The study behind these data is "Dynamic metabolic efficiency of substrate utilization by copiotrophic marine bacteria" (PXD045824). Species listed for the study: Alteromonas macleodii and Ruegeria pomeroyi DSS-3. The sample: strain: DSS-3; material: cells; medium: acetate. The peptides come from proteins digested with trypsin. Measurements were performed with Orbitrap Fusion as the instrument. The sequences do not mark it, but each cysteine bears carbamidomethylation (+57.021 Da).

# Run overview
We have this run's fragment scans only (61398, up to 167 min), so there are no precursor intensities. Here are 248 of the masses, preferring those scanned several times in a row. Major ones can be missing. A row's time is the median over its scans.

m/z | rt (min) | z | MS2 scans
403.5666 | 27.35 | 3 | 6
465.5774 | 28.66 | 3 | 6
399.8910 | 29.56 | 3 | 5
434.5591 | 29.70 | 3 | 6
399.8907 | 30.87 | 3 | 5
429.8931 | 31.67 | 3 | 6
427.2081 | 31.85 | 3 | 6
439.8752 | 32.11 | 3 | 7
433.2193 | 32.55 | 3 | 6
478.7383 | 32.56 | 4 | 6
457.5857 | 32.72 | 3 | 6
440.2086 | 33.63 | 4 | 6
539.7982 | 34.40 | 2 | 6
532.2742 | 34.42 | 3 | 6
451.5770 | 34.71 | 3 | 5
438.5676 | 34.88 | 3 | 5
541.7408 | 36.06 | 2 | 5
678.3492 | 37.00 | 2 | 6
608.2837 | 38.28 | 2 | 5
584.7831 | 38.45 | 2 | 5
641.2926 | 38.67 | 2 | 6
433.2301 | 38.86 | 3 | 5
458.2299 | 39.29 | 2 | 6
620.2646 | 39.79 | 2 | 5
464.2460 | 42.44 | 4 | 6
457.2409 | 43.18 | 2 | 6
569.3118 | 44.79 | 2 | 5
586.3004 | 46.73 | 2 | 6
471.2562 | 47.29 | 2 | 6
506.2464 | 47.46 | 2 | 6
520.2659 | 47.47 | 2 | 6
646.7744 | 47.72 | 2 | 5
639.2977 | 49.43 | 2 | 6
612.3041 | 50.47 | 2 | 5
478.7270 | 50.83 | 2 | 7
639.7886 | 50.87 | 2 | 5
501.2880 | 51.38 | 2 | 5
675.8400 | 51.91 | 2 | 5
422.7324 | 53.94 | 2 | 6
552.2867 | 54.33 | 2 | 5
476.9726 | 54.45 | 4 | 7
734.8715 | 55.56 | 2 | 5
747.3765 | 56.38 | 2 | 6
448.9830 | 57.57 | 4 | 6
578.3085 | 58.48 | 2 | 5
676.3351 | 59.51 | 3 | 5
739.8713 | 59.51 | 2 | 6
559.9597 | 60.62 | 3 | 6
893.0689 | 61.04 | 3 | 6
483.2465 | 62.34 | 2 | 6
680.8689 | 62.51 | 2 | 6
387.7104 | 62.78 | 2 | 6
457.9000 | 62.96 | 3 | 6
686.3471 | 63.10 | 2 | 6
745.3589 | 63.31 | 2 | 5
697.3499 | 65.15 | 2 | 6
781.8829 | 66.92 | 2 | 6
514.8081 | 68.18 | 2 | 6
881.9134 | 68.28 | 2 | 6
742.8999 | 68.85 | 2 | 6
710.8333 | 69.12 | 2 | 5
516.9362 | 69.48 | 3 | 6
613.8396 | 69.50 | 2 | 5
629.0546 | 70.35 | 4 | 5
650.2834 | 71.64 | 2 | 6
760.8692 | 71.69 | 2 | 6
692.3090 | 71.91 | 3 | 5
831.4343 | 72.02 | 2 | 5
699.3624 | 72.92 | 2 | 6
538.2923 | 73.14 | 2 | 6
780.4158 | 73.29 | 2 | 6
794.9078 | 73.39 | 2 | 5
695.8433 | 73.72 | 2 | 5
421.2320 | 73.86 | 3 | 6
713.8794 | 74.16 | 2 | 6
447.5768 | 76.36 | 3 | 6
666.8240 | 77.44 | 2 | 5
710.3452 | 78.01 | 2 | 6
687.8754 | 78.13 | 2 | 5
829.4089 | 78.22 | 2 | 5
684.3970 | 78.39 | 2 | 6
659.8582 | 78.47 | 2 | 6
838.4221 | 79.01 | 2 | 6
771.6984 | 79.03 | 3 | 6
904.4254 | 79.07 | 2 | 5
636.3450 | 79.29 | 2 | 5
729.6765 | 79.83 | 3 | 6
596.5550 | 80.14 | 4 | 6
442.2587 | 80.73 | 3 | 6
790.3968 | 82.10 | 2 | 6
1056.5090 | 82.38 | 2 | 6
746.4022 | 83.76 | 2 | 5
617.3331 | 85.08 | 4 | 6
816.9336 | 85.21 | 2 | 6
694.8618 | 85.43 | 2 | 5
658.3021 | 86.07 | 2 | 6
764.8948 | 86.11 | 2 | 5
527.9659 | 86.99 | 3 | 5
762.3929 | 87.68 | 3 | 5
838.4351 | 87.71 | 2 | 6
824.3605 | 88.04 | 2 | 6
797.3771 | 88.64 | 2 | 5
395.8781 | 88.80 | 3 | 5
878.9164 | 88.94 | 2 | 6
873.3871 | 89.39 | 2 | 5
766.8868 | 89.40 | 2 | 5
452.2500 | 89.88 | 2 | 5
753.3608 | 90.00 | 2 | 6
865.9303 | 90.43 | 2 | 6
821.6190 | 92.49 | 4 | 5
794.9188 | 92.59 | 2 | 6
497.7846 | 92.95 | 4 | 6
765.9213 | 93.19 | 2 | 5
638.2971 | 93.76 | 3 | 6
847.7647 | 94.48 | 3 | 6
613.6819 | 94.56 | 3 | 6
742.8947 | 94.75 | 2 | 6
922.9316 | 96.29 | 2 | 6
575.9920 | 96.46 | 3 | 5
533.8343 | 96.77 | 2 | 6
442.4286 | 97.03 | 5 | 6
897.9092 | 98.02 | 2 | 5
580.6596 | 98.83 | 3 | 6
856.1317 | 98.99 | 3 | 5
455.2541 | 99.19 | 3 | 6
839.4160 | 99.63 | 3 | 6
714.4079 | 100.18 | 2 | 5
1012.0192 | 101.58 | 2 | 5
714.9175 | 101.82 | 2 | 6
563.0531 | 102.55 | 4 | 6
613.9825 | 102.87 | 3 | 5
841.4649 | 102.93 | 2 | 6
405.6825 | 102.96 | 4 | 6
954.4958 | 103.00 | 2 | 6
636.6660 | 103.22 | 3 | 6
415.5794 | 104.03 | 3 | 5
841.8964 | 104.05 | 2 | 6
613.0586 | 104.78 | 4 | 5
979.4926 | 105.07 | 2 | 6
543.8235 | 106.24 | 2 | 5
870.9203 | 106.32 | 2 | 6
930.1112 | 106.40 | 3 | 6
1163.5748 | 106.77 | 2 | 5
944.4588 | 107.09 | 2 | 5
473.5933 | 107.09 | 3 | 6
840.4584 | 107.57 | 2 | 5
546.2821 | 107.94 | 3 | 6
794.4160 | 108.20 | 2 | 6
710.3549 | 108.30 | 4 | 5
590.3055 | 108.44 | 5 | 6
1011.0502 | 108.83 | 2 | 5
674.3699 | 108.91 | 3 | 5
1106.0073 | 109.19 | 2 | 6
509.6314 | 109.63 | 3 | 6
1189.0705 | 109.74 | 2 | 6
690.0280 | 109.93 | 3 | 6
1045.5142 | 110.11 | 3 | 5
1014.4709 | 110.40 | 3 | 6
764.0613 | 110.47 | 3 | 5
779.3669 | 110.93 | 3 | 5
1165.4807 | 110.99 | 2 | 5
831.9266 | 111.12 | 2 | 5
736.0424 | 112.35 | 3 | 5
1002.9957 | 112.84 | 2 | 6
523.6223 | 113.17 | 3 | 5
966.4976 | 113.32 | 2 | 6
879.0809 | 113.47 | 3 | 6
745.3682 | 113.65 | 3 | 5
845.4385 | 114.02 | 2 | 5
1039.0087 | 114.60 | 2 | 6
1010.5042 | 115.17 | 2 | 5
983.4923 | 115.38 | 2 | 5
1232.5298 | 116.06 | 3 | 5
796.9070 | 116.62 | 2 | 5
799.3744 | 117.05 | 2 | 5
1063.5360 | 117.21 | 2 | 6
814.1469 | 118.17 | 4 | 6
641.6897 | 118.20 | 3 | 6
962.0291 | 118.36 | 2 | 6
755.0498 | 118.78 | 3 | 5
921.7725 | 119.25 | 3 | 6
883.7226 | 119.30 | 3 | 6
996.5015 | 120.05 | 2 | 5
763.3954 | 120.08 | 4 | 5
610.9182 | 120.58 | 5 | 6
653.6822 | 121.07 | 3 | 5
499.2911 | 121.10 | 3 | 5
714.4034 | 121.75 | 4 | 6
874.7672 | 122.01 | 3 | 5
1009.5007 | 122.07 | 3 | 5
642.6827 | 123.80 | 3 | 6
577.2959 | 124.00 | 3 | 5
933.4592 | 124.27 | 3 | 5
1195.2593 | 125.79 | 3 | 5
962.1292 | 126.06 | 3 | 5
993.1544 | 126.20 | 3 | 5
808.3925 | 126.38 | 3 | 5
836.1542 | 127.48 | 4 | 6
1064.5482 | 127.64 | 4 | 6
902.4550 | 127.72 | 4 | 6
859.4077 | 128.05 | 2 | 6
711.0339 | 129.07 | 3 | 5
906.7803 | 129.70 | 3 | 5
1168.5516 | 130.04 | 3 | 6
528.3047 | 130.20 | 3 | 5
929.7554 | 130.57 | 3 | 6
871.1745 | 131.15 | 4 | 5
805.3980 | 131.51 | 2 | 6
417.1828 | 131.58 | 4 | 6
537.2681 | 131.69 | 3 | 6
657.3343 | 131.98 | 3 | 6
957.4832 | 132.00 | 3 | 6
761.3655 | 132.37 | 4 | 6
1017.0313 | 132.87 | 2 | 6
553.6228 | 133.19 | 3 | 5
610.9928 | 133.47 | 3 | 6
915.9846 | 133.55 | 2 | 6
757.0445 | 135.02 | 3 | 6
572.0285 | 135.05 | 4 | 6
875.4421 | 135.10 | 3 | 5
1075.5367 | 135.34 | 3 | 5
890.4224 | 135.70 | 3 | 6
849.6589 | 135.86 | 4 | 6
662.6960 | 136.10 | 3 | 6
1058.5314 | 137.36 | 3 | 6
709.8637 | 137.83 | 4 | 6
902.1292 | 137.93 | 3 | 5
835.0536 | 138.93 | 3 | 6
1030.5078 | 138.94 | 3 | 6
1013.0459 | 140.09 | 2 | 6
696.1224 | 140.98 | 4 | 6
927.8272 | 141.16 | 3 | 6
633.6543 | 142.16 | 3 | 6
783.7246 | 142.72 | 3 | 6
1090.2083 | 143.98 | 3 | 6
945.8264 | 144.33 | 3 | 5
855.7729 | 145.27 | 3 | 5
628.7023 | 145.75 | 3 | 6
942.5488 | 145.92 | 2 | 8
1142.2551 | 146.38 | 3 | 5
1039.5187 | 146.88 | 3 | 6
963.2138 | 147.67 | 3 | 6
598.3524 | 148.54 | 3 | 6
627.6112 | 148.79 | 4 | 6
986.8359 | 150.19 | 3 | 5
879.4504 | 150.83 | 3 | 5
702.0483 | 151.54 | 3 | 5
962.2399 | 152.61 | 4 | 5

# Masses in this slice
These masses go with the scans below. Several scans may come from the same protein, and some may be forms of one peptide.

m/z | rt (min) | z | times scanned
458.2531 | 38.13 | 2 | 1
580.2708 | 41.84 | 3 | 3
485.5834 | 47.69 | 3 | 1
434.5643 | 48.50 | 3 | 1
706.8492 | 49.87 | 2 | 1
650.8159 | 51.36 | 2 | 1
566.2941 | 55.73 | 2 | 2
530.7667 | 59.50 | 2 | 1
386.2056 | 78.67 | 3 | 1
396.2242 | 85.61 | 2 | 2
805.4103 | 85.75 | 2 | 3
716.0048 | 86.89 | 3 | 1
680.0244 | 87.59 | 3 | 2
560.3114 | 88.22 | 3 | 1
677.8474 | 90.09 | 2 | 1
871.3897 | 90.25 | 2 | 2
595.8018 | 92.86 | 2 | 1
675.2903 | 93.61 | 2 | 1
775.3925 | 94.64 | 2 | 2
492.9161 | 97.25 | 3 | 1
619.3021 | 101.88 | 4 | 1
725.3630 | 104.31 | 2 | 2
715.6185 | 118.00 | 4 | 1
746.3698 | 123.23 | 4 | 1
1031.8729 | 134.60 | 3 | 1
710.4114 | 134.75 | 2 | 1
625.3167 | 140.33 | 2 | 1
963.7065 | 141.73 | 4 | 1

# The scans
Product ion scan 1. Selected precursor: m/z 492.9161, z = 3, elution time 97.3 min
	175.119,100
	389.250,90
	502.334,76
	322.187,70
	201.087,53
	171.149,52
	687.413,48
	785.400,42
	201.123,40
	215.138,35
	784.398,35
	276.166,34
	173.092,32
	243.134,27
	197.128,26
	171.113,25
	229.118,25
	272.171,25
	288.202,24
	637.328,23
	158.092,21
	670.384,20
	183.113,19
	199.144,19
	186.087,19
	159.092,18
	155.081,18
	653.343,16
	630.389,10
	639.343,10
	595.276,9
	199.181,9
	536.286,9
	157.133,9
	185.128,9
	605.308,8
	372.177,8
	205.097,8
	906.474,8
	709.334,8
Top candidate: AELEESMGQILTR, secure
Protein: Transmembrane transporter, major facilitator family (SPO3820, Q5LLV1)
Annotation: y1 = 175.119 | y2 = 276.166 | y3 = 389.250 | y4 = 502.334 | y5 = 630.389 | y6 = 687.413 | b2 = 201.087 | y1-NH3 = 158.092 | y6-NH3 = 670.384 | a2 = 173.092 | internal-GQ = 186.087 | internal-LT-H2O = 197.128 | internal-LT = 215.138 | internal-EL = 243.134 | internal-ELE = 372.177

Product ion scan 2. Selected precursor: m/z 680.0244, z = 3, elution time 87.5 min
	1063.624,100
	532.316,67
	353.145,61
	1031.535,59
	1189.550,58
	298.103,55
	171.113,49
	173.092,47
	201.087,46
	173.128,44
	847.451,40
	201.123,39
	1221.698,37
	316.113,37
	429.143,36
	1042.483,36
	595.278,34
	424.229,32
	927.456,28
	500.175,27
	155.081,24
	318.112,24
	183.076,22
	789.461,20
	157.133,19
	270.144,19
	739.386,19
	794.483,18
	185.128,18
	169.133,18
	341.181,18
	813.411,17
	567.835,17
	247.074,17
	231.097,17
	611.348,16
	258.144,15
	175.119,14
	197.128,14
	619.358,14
Top candidate: EADMAVTVSAPTAGHLLVQK, probable
Protein: Transcriptional regulator, LysR family (SPO2202, Q5LRC7)
Annotation: y7 = 794.483 | y10 = 1063.624 | y10^2 = 532.316 | y11^2 = 567.835 | y12 = 1221.698 | y12^2 = 611.348 | b2 = 201.087 | b3 = 316.113 | y2-NH3 = 258.144 | b2-H2O = 183.076 | b3-H2O = 298.103 | b4-H2O = 429.143 | b5-H2O = 500.175 | a2 = 173.092 | internal-VT-CO = 173.128 | internal-VT = 201.123 | internal-DM = 247.074 | internal-APT = 270.144 | internal-ADM = 318.112 | internal-APTA = 341.181
Likely interfering peptide: AVFDNFEDFKK (2+, m/z 680.33): b2 = 171.113 | y6 = 813.411 | y7 = 927.456 | y8 = 1042.483 | y9 = 1189.550

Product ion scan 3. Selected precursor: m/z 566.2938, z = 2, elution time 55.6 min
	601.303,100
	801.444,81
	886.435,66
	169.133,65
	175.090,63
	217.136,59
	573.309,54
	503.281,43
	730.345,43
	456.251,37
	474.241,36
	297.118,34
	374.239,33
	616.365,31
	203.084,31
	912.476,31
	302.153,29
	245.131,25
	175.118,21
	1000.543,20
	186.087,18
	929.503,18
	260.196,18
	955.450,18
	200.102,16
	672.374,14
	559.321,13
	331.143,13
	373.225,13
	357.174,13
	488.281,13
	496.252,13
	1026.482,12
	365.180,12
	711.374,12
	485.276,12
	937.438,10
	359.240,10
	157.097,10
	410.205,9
Top candidate: MAQGQIENLK, secure
Protein: Methyltransferase domain-containing protein (SPO3754, Q5LM09)
Annotation: y2 = 260.196 | y3 = 374.239 | y4 = 503.281 | y5 = 616.365 | y7 = 801.444 | y8 = 929.503 | y9 = 1000.543 | b2 = 203.084 | b3 = 331.143 | y4-H2O = 485.276 | y8-NH3 = 912.476 | y8-H2O^2 = 456.251 | a2 = 175.090 | internal-IEN = 357.174
Likely interfering peptide: EDIRPGATDAVVNQGR (3+, m/z 566.62): y1 = 175.118 | y4 = 474.241 | y5 = 573.309 | y6 = 672.374 | b9 = 955.450 | b10 = 1026.482

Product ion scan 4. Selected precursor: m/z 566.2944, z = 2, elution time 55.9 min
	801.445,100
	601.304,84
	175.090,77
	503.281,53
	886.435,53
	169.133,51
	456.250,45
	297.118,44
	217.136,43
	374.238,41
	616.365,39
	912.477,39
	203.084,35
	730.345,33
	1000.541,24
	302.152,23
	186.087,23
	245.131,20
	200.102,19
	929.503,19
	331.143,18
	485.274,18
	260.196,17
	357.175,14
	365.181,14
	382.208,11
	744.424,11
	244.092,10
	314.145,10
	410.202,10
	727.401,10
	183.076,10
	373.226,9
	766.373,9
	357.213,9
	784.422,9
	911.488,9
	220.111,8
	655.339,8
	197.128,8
The same precursor as scan 3 and at about the same time. Recurring here: that scan's b3, y2, y3, y4, y5, y7, y8 and y9.
Top candidate: MAQGQIENLK, secure
Protein: Methyltransferase domain-containing protein (SPO3754, Q5LM09)
Annotation: y2 = 260.196 | y3 = 374.238 | y4 = 503.281 | y5 = 616.365 | y6 = 744.424 | y7 = 801.445 | y8 = 929.503 | y9 = 1000.541 | b2 = 203.084 | b3 = 331.143 | y3-NH3 = 357.213 | y4-H2O = 485.274 | y6-NH3 = 727.401 | y7-NH3 = 784.422 | y8-H2O = 911.488 | y8-NH3 = 912.477 | y8-H2O^2 = 456.250 | a2 = 175.090 | internal-QG = 186.087 | internal-AQ = 200.102 | internal-EN = 244.092 | internal-QGQ = 314.145 | internal-IEN = 357.175

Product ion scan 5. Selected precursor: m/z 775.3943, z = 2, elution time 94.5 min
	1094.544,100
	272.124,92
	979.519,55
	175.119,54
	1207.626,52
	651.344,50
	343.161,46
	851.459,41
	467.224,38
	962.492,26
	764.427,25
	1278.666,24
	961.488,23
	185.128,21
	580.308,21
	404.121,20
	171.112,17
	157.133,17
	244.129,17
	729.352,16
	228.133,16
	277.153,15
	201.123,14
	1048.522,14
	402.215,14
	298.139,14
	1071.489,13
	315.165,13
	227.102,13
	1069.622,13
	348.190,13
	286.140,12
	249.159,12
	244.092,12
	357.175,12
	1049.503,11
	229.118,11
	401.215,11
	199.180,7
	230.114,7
Top candidate: GDVALDQSIALYER, secure
Protein: Exodeoxyribonuclease 7 small subunit (xseB, A0A850LNR0)
Annotation: y1 = 175.119 | y3 = 467.224 | y4 = 580.308 | y5 = 651.344 | y6 = 764.427 | y7 = 851.459 | y8 = 979.519 | y9 = 1094.544 | y10 = 1207.626 | y11 = 1278.666 | b3 = 272.124 | b4 = 343.161 | y8-NH3 = 962.492 | a3 = 244.129 | a4 = 315.165 | internal-AL-CO = 157.133 | internal-VA = 171.112 | internal-AL = 185.128 | internal-SI = 201.123 | internal-LD = 229.118 | internal-DQ = 244.092 | internal-LY-CO = 249.159 | internal-LY = 277.153 | internal-DVA = 286.140 | internal-ALY = 348.190 | internal-LDQ = 357.175

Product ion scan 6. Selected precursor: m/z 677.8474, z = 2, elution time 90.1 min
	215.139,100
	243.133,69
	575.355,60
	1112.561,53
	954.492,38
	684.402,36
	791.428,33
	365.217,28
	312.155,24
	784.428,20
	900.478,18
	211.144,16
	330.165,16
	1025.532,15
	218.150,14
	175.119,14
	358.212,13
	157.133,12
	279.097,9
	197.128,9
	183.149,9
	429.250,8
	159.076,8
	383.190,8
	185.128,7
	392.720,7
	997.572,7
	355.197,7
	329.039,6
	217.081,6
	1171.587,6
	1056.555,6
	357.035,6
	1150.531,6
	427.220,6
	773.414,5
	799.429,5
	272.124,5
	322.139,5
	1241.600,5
Top candidate: LESAYDTPLFAK, secure
Protein: Transcriptional regulator, LysR family (SPO2202, Q5LRC7)
Annotation: y2 = 218.150 | y3 = 365.217 | y5 = 575.355 | y7 = 791.428 | y8 = 954.492 | y9 = 1025.532 | y10 = 1112.561 | y11 = 1241.600 | b2 = 243.133 | b3 = 330.165 | y7-H2O = 773.414 | b3-H2O = 312.155 | b4-H2O = 383.190 | a2 = 215.139 | internal-SA = 159.076 | internal-PL-CO = 183.149 | internal-PL = 211.144 | internal-ES = 217.081 | internal-YD = 279.097 | internal-SAY = 322.139 | internal-PLF = 358.212 | internal-DTPL = 427.220 | internal-PLFA = 429.250

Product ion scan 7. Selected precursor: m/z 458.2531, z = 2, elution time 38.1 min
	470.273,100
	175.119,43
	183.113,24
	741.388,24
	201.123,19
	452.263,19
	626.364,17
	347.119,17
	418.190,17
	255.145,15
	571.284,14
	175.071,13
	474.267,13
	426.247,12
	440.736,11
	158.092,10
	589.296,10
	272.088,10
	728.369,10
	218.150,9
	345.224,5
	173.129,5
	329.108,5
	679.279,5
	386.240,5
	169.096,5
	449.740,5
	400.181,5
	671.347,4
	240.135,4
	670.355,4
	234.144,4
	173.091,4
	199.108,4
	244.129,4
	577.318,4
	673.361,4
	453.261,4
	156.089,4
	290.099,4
Top candidate: GIRDEVAR, secure
Protein: Transcriptional regulator, LysR family (SPO2202, Q5LRC7)
Annotation: y1 = 175.119 | y3 = 345.224 | y4 = 474.267 | y5 = 589.296 | b5 = 571.284 | b6 = 670.355 | b7 = 741.388 | y1-NH3 = 158.092 | y6-NH3 = 728.369 | parent-NH3^2 = 449.740
Likely interfering peptide: SSDGVPTPR (2+, m/z 458.23): b2 = 175.071 | b3 = 290.099 | b4 = 347.119 | y4 = 470.273 | y6 = 626.364

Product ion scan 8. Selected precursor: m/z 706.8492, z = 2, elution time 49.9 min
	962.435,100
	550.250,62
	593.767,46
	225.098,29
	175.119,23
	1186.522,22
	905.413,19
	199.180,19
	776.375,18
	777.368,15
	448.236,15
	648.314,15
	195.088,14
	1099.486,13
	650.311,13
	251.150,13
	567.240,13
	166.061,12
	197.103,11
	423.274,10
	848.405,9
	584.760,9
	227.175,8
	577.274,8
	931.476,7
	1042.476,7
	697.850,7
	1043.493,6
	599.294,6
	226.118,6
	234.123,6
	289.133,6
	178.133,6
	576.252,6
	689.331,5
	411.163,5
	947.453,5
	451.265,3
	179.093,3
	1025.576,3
Top candidate: LLSHGEQAEAAMR, secure
Protein: Transcriptional regulator, LysR family (SPO2202, Q5LRC7)
Annotation: y1 = 175.119 | y4 = 448.236 | y5 = 577.274 | y6 = 648.314 | y7 = 776.375 | y8 = 905.413 | y9 = 962.435 | y10 = 1099.486 | y10^2 = 550.250 | y11 = 1186.522 | y11^2 = 593.767 | y12^2 = 650.311 | b2 = 227.175 | b4 = 451.265 | y2-NH3 = 289.133 | y11-H2O^2 = 584.760 | b9-H2O = 947.453 | a2 = 199.180 | a4 = 423.274 | parent-H2O^2 = 697.850 | internal-HG = 195.088 | internal-SH-CO = 197.103 | internal-SH = 225.098 | internal-SHGE = 411.163

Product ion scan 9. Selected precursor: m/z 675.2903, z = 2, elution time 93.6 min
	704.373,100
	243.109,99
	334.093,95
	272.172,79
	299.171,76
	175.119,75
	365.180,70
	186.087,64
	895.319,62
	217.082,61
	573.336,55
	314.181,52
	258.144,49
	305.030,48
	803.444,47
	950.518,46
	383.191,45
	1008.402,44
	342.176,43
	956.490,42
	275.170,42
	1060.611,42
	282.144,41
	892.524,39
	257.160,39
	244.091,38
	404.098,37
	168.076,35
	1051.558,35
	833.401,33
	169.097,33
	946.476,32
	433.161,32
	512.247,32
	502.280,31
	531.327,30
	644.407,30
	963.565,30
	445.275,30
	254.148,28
Top candidate: no confident match
Some peaks fit a peptide that may have been co-isolated: QGLTFVMGAAVQK (2+, m/z 675.36): b2 = 186.087 | y2 = 275.170 | b3 = 299.171 | y4 = 445.275 | y6 = 573.336 | y7 = 704.373 | y8 = 803.444 | y9 = 950.518 | y10 = 1051.558

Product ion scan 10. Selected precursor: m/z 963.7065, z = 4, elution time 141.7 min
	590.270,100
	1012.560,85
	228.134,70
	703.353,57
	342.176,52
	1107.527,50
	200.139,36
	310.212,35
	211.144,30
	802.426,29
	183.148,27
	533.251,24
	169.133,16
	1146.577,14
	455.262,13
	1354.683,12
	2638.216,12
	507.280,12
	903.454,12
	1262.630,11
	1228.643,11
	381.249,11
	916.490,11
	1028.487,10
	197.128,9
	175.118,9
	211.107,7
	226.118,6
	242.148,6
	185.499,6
Top candidate: no confident match

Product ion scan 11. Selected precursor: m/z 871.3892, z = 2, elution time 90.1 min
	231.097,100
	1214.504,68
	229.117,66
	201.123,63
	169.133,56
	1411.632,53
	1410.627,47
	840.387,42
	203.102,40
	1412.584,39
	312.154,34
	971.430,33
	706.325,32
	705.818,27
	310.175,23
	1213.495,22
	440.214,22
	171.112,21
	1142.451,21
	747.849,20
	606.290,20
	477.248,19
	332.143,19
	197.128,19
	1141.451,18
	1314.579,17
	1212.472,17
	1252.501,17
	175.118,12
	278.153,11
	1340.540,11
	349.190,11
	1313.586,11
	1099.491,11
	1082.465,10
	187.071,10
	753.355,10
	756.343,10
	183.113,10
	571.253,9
Top candidate: TETPVDQMSFEQAMK, secure
Protein: Exodeoxyribonuclease 7 small subunit (xseB, A0A850LNR0)
Annotation: y2 = 278.153 | y3 = 349.190 | y4 = 477.248 | y5 = 606.290 | y6 = 753.355 | y7 = 840.387 | y8 = 971.430 | y9 = 1099.491 | y10 = 1214.504 | y11 = 1313.586 | y12 = 1410.627 | y12^2 = 705.818 | y13^2 = 756.343 | b2 = 231.097 | b3 = 332.143 | y9-NH3 = 1082.465 | a2 = 203.102 | internal-PV-CO = 169.133 | internal-PV = 197.128 | internal-PVD = 312.154 | internal-PVDQ = 440.214 | internal-PVDQM = 571.253 | y12^2 iso1 = 706.325 | y12 iso1 = 1411.632

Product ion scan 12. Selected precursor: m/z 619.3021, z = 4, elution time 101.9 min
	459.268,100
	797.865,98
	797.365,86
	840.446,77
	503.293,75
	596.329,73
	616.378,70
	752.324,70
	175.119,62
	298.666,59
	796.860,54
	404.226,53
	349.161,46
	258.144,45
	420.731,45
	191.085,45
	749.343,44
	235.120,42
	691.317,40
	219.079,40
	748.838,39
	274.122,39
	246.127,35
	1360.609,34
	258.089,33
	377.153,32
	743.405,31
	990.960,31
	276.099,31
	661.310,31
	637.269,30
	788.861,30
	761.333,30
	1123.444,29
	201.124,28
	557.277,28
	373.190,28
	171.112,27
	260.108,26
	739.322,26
Top candidate: [Gln->pyro-Glu]-QAGHGSGICVAHDFTLPFHGNLR, probable
Protein: Transcriptional regulator, LysR family (SPO2202, Q5LRC7)
Annotation: y1 = 175.119 | y4 = 459.268 | y5 = 596.329 | y5^2 = 298.666 | y6 = 743.405 | y7 = 840.446 | y7^2 = 420.731 | b4 = 377.153 | b8 = 691.317 | b13^2 = 637.269 | b15^2 = 761.333 | b15-H2O^2 = 752.324 | a4 = 349.161 | internal-SGI = 258.144 | internal-ICV = 373.190

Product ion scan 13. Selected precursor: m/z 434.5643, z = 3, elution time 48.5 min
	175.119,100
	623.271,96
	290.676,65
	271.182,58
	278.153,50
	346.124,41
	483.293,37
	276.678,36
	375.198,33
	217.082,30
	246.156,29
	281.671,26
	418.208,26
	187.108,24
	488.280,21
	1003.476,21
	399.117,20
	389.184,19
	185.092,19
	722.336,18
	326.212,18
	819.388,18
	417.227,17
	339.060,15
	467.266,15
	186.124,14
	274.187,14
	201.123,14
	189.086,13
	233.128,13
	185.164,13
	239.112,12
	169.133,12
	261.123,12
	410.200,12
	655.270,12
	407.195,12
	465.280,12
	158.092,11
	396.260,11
Top candidate: LGKPSPVSEEMK, secure
Protein: Helicase ATP-binding domain-containing protein (SPO1233, Q5LU25)
Annotation: y2 = 278.153 | y3 = 407.195 | y5 = 623.271 | y6 = 722.336 | y7 = 819.388 | y7^2 = 410.200 | y9 = 1003.476 | b4 = 396.260 | b5 = 483.293 | b6^2 = 290.676 | y2-NH3 = 261.123 | y3-H2O = 389.184 | b5-H2O = 465.280 | b6-H2O^2 = 281.671 | internal-SEE = 346.124

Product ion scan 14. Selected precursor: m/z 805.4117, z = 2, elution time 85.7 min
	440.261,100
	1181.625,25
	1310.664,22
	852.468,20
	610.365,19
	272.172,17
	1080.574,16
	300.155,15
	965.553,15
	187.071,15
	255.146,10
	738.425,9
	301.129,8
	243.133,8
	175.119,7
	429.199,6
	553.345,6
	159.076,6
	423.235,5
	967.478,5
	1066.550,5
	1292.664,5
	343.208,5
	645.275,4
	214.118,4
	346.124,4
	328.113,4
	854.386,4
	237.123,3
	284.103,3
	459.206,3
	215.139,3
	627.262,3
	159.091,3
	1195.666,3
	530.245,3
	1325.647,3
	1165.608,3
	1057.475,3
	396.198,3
Top candidate: DAIETDLNQGIPAPR, secure
Protein: Methyltransferase domain-containing protein (SPO3754, Q5LM09)
Annotation: y1 = 175.119 | y2 = 272.172 | y3 = 343.208 | y4 = 440.261 | y5 = 553.345 | y6 = 610.365 | y7 = 738.425 | y8 = 852.468 | y9 = 965.553 | y10 = 1080.574 | y11 = 1181.625 | y12 = 1310.664 | b2 = 187.071 | b3 = 300.155 | b4 = 429.199 | b5 = 530.245 | b6 = 645.275 | b10 = 1057.475 | y2-NH3 = 255.146 | y4-NH3 = 423.235 | y12-H2O = 1292.664 | b6-H2O = 627.262 | b8-H2O = 854.386 | a2 = 159.076 | internal-IE-CO = 215.139 | internal-IE = 243.133 | internal-ETD-H2O = 328.113 | internal-ETD = 346.124 | internal-IETD = 459.206

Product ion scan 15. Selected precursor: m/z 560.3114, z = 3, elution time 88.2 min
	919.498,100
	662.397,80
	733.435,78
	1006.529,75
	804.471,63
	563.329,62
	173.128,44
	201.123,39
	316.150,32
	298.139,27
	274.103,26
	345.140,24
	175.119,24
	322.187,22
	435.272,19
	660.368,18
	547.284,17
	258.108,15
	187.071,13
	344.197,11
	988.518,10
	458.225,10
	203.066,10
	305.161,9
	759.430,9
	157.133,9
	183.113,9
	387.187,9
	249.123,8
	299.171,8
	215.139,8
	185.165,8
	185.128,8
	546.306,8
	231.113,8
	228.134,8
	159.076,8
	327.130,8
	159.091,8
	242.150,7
Top candidate: no confident match
Some peaks fit a peptide that may have been co-isolated: LSDAAVQIFR (2+, m/z 560.31): y1 = 175.119 | b2 = 201.123 | b3 = 316.150 | y2 = 322.187 | b4 = 387.187 | y3 = 435.272 | b5 = 458.225 | y4 = 563.329 | y5 = 662.397 | y6 = 733.435 | y7 = 804.471 | y8 = 919.498 | y9 = 1006.529

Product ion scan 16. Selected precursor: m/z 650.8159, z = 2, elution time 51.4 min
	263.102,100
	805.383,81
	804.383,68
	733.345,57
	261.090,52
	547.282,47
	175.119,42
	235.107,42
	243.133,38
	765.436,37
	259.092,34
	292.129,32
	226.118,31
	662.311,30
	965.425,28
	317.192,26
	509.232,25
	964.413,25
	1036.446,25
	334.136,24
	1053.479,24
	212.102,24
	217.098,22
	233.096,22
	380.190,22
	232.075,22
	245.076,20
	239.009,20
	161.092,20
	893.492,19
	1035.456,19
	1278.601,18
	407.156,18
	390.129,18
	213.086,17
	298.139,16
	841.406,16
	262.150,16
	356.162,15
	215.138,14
Top candidate: EDYQLPAHTAR, probable
Protein: Methyltransferase domain-containing protein (SPO3754, Q5LM09)
Annotation: y1 = 175.119 | y7 = 765.436 | y8 = 893.492 | b2 = 245.076 | b3-H2O = 390.129
Likely interfering peptide: FDACAADTEAAR (2+, m/z 649.28): b2 = 263.102 | y3 = 317.192 | y5 = 547.282 | y6 = 662.311 | y7 = 733.345 | y8 = 804.383 | y9 = 964.413 | y10 = 1035.456

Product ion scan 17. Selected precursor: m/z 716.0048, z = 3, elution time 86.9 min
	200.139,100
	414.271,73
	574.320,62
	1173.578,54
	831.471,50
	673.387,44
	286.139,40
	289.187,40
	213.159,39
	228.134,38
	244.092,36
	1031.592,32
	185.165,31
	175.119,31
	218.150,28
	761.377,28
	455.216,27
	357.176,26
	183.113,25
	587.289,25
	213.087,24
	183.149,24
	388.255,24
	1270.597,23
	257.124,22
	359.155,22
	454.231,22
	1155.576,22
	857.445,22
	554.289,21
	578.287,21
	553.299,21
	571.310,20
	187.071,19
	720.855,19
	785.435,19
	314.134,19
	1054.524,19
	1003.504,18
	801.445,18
Top candidate: NIEYADGLDTGSHDLQLER, probable
Protein: Helicase ATP-binding domain-containing protein (SPO1233, Q5LU25)
Annotation: y1 = 175.119 | y9 = 1054.524 | y10 = 1155.576 | y10^2 = 578.287 | y11 = 1270.597 | y13^2 = 720.855 | b2 = 228.134 | b3 = 357.176 | a2 = 200.139 | internal-ADG = 244.092 | internal-DGL = 286.139

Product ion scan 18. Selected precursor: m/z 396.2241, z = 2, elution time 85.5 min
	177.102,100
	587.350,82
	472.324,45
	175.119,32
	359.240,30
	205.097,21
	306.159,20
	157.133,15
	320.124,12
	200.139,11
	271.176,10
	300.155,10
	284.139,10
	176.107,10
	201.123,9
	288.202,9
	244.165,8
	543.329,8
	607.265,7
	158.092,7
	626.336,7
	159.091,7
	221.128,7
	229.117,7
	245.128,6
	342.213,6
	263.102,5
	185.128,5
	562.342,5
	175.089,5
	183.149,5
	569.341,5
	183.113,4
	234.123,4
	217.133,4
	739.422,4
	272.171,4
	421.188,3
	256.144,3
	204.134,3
Top candidate: GFDLALR, secure
Protein: Methyltransferase domain-containing protein (SPO3754, Q5LM09)
Annotation: y1 = 175.119 | y2 = 288.202 | y3 = 359.240 | y4 = 472.324 | y5 = 587.350 | b2 = 205.097 | b3 = 320.124 | y1-NH3 = 158.092 | y2-NH3 = 271.176 | y3-NH3 = 342.213 | y5-H2O = 569.341 | a2 = 177.102 | internal-LA-CO = 157.133 | internal-LA = 185.128 | internal-DL-CO = 201.123 | internal-DL = 229.117 | internal-FD = 263.102 | internal-DLA = 300.155

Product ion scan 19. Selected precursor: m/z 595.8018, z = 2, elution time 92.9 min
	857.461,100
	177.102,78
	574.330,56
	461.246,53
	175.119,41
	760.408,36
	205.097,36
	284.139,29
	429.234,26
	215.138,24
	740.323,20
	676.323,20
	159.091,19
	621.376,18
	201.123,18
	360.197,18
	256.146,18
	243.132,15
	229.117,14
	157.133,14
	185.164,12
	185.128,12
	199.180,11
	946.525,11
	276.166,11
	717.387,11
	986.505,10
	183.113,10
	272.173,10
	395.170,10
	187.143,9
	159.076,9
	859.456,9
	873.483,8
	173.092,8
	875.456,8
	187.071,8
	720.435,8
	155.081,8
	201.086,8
Top candidate: GFEPWLTGQR, secure
Protein: Helicase ATP-binding domain-containing protein (SPO1233, Q5LU25)
Annotation: y1 = 175.119 | y3 = 360.197 | y4 = 461.246 | y5 = 574.330 | y6 = 760.408 | y7 = 857.461 | y7^2 = 429.234 | y8 = 986.505 | b2 = 205.097 | a2 = 177.102 | internal-TG = 159.076 | internal-LT-CO = 187.143 | internal-LT = 215.138 | internal-PW-CO = 256.146 | internal-PW = 284.139 | imm. W = 159.091

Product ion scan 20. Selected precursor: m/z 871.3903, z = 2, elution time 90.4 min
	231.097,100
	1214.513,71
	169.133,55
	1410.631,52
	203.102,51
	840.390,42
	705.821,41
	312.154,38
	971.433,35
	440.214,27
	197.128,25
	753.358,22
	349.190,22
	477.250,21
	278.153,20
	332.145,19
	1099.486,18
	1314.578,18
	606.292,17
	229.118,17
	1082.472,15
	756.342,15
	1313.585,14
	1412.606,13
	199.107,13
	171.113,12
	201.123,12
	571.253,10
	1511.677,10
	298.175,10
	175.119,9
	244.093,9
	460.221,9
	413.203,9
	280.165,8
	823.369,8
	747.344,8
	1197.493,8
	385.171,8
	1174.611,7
Same precursor as scan 11 and at about the same time. The peaks in common include that scan's y7, y8, y9, y10, y11, y12, y12^2 and y13^2.
Top candidate: TETPVDQMSFEQAMK, secure
Protein: Exodeoxyribonuclease 7 small subunit (xseB, A0A850LNR0)
Annotation: y2 = 278.153 | y3 = 349.190 | y4 = 477.250 | y5 = 606.292 | y6 = 753.358 | y7 = 840.390 | y8 = 971.433 | y9 = 1099.486 | y10 = 1214.513 | y11 = 1313.585 | y12 = 1410.631 | y12^2 = 705.821 | y13 = 1511.677 | y13^2 = 756.342 | b2 = 231.097 | b3 = 332.145 | y4-NH3 = 460.221 | y7-NH3 = 823.369 | y9-NH3 = 1082.472 | y10-NH3 = 1197.493 | y13-H2O^2 = 747.344 | a2 = 203.102 | internal-PV-CO = 169.133 | internal-TP-CO = 171.113 | internal-PV = 197.128 | internal-TP = 199.107 | internal-DQ = 244.093 | internal-TPV-H2O = 280.165 | internal-TPV = 298.175 | internal-PVD = 312.154 | internal-TPVD = 413.203 | internal-PVDQ = 440.214 | internal-PVDQM = 571.253 | y11 iso1 = 1314.578

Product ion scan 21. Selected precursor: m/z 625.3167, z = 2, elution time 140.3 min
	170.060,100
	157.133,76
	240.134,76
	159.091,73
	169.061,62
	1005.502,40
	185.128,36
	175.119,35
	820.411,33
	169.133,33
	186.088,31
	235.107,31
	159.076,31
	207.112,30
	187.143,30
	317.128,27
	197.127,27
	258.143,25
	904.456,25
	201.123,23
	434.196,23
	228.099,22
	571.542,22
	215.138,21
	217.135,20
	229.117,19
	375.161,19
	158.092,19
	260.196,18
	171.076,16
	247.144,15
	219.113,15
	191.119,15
Top candidate: not identified

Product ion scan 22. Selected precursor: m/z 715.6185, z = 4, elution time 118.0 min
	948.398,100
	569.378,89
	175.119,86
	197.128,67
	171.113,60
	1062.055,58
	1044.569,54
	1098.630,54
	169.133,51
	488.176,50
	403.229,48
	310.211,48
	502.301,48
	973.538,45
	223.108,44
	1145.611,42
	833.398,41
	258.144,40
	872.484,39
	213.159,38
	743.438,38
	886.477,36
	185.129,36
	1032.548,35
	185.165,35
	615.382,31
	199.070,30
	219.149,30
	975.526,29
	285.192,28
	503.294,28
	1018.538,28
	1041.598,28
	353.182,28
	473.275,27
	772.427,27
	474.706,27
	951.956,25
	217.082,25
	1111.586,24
Top candidate: ESYSGIVSSGTFTHGHLGPEVFPALLR selected as M+1, probable
Protein: Methyltransferase domain-containing protein (SPO3754, Q5LM09)
Annotation: y1 = 175.119 | y5 = 569.378 | y5^2 = 285.192 | y9 = 1041.598 | y10 = 1098.630 | y19^2 = 1018.538 | y20^2 = 1062.055 | y21^2 = 1111.586 | b2 = 217.082 | b2-H2O = 199.070 | internal-SGI = 258.144

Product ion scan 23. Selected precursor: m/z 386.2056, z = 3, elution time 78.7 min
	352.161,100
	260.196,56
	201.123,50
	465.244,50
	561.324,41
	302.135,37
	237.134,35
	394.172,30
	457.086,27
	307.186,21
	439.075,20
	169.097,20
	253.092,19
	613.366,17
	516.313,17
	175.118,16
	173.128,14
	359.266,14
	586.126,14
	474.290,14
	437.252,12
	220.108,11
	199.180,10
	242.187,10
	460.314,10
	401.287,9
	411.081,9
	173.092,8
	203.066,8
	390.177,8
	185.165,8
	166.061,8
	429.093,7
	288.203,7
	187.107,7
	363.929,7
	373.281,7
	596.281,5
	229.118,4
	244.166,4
Top candidate: VHDLMSDVIK, secure
Protein: Helicase ATP-binding domain-containing protein (SPO1233, Q5LU25)
Annotation: y2 = 260.196 | y3 = 359.266 | y4 = 474.290 | y5 = 561.324 | b2 = 237.134 | b3 = 352.161 | b4 = 465.244 | b5 = 596.281 | y2-H2O = 242.187 | a4 = 437.252 | internal-DL-CO = 201.123 | internal-SD = 203.066 | internal-DL = 229.118 | internal-HD = 253.092 | internal-SDV = 302.135

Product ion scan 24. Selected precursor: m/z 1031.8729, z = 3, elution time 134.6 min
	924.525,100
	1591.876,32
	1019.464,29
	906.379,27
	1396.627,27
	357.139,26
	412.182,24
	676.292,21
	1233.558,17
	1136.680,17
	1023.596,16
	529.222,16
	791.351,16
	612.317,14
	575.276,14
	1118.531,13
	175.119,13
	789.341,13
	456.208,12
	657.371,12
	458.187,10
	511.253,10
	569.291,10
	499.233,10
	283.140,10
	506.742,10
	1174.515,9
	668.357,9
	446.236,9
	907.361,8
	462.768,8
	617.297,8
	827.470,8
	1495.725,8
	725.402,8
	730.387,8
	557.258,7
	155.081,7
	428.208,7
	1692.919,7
Top candidate: no confident match
Some peaks fit a peptide that may have been co-isolated: DPSSAAFPVCAALITPGSDVLVPGIGLNPTR (3+, m/z 1031.54): y1 = 175.119 | b5 = 458.187 | b6 = 529.222 | y6 = 657.371 | b7 = 676.292 | y8 = 827.470 | y9 = 924.525 | y10 = 1023.596 | y11 = 1136.680 | b12 = 1174.515 | y16 = 1591.876 | y17 = 1692.919

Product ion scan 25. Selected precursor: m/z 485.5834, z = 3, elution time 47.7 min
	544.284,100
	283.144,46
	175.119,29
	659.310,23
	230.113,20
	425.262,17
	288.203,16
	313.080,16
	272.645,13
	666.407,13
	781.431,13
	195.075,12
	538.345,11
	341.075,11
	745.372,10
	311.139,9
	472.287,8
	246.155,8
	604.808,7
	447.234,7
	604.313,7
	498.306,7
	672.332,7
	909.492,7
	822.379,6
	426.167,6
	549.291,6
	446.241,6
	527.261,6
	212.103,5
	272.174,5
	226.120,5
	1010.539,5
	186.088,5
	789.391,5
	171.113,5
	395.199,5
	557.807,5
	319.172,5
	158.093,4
Top candidate: TQQSTQDQLHIR, secure
Protein: Helicase ATP-binding domain-containing protein (SPO1233, Q5LU25)
Annotation: y1 = 175.119 | y2 = 288.203 | y3 = 425.262 | y4 = 538.345 | y5 = 666.407 | y6 = 781.431 | y7 = 909.492 | y8 = 1010.539 | y9^2 = 549.291 | b2 = 230.113 | y1-NH3 = 158.093 | y7-H2O^2 = 446.241 | y10-H2O^2 = 604.313 | y10-NH3^2 = 604.808 | b2-H2O = 212.103

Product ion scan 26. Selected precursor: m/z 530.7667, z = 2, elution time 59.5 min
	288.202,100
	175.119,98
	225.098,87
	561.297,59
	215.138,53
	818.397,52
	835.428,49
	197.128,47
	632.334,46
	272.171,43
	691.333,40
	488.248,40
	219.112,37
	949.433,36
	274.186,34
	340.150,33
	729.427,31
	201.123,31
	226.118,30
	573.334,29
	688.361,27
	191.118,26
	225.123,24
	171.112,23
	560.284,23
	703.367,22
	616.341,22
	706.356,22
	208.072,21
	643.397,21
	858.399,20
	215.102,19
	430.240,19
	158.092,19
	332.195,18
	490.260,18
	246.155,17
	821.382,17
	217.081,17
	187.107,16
Top candidate: ELDAAASDLR, secure
Protein: Zinc finger CGNR domain-containing protein (SPO0384, Q5LXG8)
Annotation: y1 = 175.119 | y2 = 288.202 | y4 = 490.260 | y5 = 561.297 | y6 = 632.334 | y7 = 703.367 | y8 = 818.397 | y1-NH3 = 158.092 | b2-H2O = 225.123 | b3-H2O = 340.150 | a2 = 215.138

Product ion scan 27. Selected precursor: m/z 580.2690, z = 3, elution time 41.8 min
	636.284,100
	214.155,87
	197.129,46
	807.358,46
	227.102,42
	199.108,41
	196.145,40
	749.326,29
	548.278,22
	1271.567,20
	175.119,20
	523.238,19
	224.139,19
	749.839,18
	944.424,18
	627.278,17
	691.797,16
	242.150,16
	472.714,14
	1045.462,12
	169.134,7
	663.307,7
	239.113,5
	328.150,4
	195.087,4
Top candidate: QIPEPETHGSDASSQR, secure
Protein: Helicase ATP-binding domain-containing protein (SPO1233, Q5LU25)
Annotation: y1 = 175.119 | y5 = 548.278 | y6 = 663.307 | y8 = 807.358 | y9 = 944.424 | y9^2 = 472.714 | y10 = 1045.462 | y10^2 = 523.238 | y12 = 1271.567 | y12^2 = 636.284 | y14^2 = 749.326 | b2 = 242.150 | y12-H2O^2 = 627.278 | y13-H2O^2 = 691.797 | b2-H2O = 224.139 | a2 = 214.155 | internal-HG = 195.087 | internal-PE-CO = 199.108 | internal-PE = 227.102 | internal-TH = 239.113 | internal-PET = 328.150

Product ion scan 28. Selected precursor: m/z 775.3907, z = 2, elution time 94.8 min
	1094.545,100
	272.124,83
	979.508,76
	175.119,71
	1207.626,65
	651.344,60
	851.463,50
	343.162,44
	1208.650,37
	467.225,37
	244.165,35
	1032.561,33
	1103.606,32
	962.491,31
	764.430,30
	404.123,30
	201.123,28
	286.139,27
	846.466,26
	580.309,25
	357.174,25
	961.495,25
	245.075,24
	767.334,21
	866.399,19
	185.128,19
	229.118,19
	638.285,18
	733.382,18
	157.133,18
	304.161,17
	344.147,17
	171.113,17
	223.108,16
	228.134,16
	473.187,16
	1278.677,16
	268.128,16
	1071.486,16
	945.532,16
The same precursor as scan 5 and at about the same time. Shared peaks include scan 5's y3, y4, y5, y6, y7, y9, y10 and y11.
Top candidate: GDVALDQSIALYER, probable
Protein: Exodeoxyribonuclease 7 small subunit (xseB, A0A850LNR0)
Annotation: y1 = 175.119 | y2 = 304.161 | y3 = 467.225 | y4 = 580.309 | y5 = 651.344 | y6 = 764.430 | y7 = 851.463 | y9 = 1094.545 | y10 = 1207.626 | y11 = 1278.677 | b3 = 272.124 | b4 = 343.162 | y8-NH3 = 962.491 | internal-AL-CO = 157.133 | internal-VA = 171.113 | internal-AL = 185.128 | internal-SI = 201.123 | internal-DVA = 286.139 | internal-LDQ = 357.174
Likely interfering peptide: DIDEVLVEGEGGYR (2+, m/z 775.87): b2 = 229.118 | b3 = 344.147 | b4 = 473.187 | y6 = 638.285 | y7 = 767.334 | y8 = 866.399

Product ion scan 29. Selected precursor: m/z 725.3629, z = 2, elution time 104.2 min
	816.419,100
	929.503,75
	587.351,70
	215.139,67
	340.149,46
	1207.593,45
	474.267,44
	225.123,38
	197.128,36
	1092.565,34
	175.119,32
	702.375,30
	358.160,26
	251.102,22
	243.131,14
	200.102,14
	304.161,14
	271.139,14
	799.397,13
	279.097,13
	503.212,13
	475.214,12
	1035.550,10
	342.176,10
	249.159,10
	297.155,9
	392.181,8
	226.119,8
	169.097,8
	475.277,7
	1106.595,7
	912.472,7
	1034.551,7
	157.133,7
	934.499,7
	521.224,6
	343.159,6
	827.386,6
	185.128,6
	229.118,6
Top candidate: ELDYLNDIGIER, secure
Protein: Transcriptional regulator, LysR family (SPO2202, Q5LRC7)
Annotation: y1 = 175.119 | y2 = 304.161 | y4 = 474.267 | y5 = 587.351 | y6 = 702.375 | y7 = 816.419 | y8 = 929.503 | y9 = 1092.565 | y10 = 1207.593 | b2 = 243.131 | b3 = 358.160 | b4 = 521.224 | y7-NH3 = 799.397 | y8-NH3 = 912.472 | b2-H2O = 225.123 | b3-H2O = 340.149 | b4-H2O = 503.212 | a2 = 215.139 | internal-LD = 229.118 | internal-DY-CO = 251.102 | internal-DY = 279.097 | internal-LND = 343.159 | internal-LDY = 392.181

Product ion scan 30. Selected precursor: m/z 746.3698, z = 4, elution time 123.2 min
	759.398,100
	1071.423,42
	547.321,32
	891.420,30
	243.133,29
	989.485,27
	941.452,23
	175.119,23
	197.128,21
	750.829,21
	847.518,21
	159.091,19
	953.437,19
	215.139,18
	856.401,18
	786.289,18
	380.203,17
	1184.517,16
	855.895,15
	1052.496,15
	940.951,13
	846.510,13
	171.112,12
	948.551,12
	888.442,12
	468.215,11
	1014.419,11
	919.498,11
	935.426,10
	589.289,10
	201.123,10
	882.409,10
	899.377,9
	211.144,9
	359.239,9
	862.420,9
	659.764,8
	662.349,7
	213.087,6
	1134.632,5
Top candidate: EMQKPMDIFDHGAPLAVLTEPDTALSR, probable
Protein: Helicase ATP-binding domain-containing protein (SPO1233, Q5LU25)
Annotation: y1 = 175.119 | y5 = 547.321 | y6 = 662.349 | y7 = 759.398 | y7^2 = 380.203 | y8 = 888.442 | y9 = 989.485 | b13^2 = 750.829 | b15^2 = 855.895 | b16^2 = 891.420 | b17^2 = 940.951 | b16-H2O^2 = 882.409 | internal-AV = 171.112 | internal-LT-H2O = 197.128 | internal-LS = 201.123 | internal-PL = 211.144 | internal-PD = 213.087 | internal-LT = 215.139 | b15^2 iso1 = 856.401 | b17^2 iso1 = 941.452

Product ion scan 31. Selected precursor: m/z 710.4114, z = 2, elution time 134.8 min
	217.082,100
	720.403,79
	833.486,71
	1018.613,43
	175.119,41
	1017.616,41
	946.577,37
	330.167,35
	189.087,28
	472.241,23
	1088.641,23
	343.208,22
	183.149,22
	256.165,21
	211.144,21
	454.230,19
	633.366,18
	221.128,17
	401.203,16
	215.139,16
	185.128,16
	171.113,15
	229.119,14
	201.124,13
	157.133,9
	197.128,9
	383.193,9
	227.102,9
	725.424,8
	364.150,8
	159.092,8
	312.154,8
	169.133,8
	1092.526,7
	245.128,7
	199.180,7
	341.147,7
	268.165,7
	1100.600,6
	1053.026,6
Top candidate: SELAALISPFLTR selected as M+2, secure
Protein: Helicase ATP-binding domain-containing protein (SPO1233, Q5LU25)
Annotation: y1 = 175.119 | y5 = 633.366 | y6 = 720.403 | y7 = 833.486 | y8 = 946.577 | y9 = 1017.616 | y10 = 1088.641 | b2 = 217.082 | b3 = 330.167 | b4 = 401.203 | b5 = 472.241 | b3-H2O = 312.154 | b4-H2O = 383.193 | b5-H2O = 454.230 | a2 = 189.087 | internal-LA-CO = 157.133 | internal-LA = 185.128 | internal-LT-H2O = 197.128 | internal-IS = 201.124 | internal-LT = 215.139 | internal-PF = 245.128 | internal-LAA = 256.165 | y9 iso1 = 1018.613

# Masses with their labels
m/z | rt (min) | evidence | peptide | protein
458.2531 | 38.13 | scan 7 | GIRDEVAR | Transcriptional regulator, LysR family (Q5LRC7)
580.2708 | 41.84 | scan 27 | QIPEPETHGSDASSQR | Helicase ATP-binding domain-containing protein (Q5LU25)
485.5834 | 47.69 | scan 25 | TQQSTQDQLHIR | Helicase ATP-binding domain-containing protein (Q5LU25)
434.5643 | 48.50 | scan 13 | LGKPSPVSEEMK | Helicase ATP-binding domain-containing protein (Q5LU25)
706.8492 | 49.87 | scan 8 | LLSHGEQAEAAMR | Transcriptional regulator, LysR family (Q5LRC7)
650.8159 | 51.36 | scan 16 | EDYQLPAHTAR | Methyltransferase domain-containing protein (Q5LM09)
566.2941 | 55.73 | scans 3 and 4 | MAQGQIENLK | Methyltransferase domain-containing protein (Q5LM09)
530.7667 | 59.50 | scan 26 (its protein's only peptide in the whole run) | ELDAAASDLR | Zinc finger CGNR domain-containing protein (Q5LXG8) (rests on one peptide)
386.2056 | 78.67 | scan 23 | VHDLMSDVIK | Helicase ATP-binding domain-containing protein (Q5LU25)
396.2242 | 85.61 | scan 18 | GFDLALR | Methyltransferase domain-containing protein (Q5LM09)
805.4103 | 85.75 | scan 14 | DAIETDLNQGIPAPR | Methyltransferase domain-containing protein (Q5LM09)
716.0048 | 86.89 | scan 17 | NIEYADGLDTGSHDLQLER | Helicase ATP-binding domain-containing protein (Q5LU25)
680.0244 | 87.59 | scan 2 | EADMAVTVSAPTAGHLLVQK | Transcriptional regulator, LysR family (Q5LRC7)
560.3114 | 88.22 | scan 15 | unknown | -
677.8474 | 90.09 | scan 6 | LESAYDTPLFAK | Transcriptional regulator, LysR family (Q5LRC7)
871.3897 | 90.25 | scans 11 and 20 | TETPVDQMSFEQAMK | xseB
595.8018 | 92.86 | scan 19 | GFEPWLTGQR | Helicase ATP-binding domain-containing protein (Q5LU25)
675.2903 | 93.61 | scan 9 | unknown | -
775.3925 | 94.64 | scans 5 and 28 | GDVALDQSIALYER | xseB
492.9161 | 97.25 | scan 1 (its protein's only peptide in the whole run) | AELEESMGQILTR | Transmembrane transporter, major facilitator family (Q5LLV1) (rests on one peptide)
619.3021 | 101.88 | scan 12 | [Gln->pyro-Glu]-QAGHGSGICVAHDFTLPFHGNLR | Transcriptional regulator, LysR family (Q5LRC7)
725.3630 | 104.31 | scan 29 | ELDYLNDIGIER | Transcriptional regulator, LysR family (Q5LRC7)
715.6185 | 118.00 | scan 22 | ESYSGIVSSGTFTHGHLGPEVFPALLR selected as M+1 | Methyltransferase domain-containing protein (Q5LM09)
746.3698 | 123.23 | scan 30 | EMQKPMDIFDHGAPLAVLTEPDTALSR | Helicase ATP-binding domain-containing protein (Q5LU25)
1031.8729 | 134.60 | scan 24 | unknown | -
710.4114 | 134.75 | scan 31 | SELAALISPFLTR selected as M+2 | Helicase ATP-binding domain-containing protein (Q5LU25)
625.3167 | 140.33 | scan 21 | unknown | -
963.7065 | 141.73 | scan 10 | unknown | -

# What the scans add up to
- Scans 2, 6, 7, 8, 12 and 29: 6 peptides of Transcriptional regulator, LysR family (SPO2202, Q5LRC7). These scans cover residues 41-52, 66-78, 139-158, 202-213, 227-249 and 286-293 of its 300 residues.
- Scans 3, 4, 14, 16, 18 and 22: 5 peptides of Methyltransferase domain-containing protein (SPO3754, Q5LM09). These scans cover residues 65-75, 129-170, 191-197 and 199-208 of its 236 residues.
- Scans 5, 11, 20 and 28: 2 peptides of Exodeoxyribonuclease 7 small subunit (xseB, A0A850LNR0). These scans cover residues 2-16 and 28-41 of its 80 residues.
- Scans 13, 17, 19, 23, 25, 27, 30 and 31: 8 peptides of Helicase ATP-binding domain-containing protein (SPO1233, Q5LU25). These scans cover residues 19-34, 108-119, 198-216, 260-269, 465-491, 495-507, 575-586 and 1089-1098 of its 1127 residues.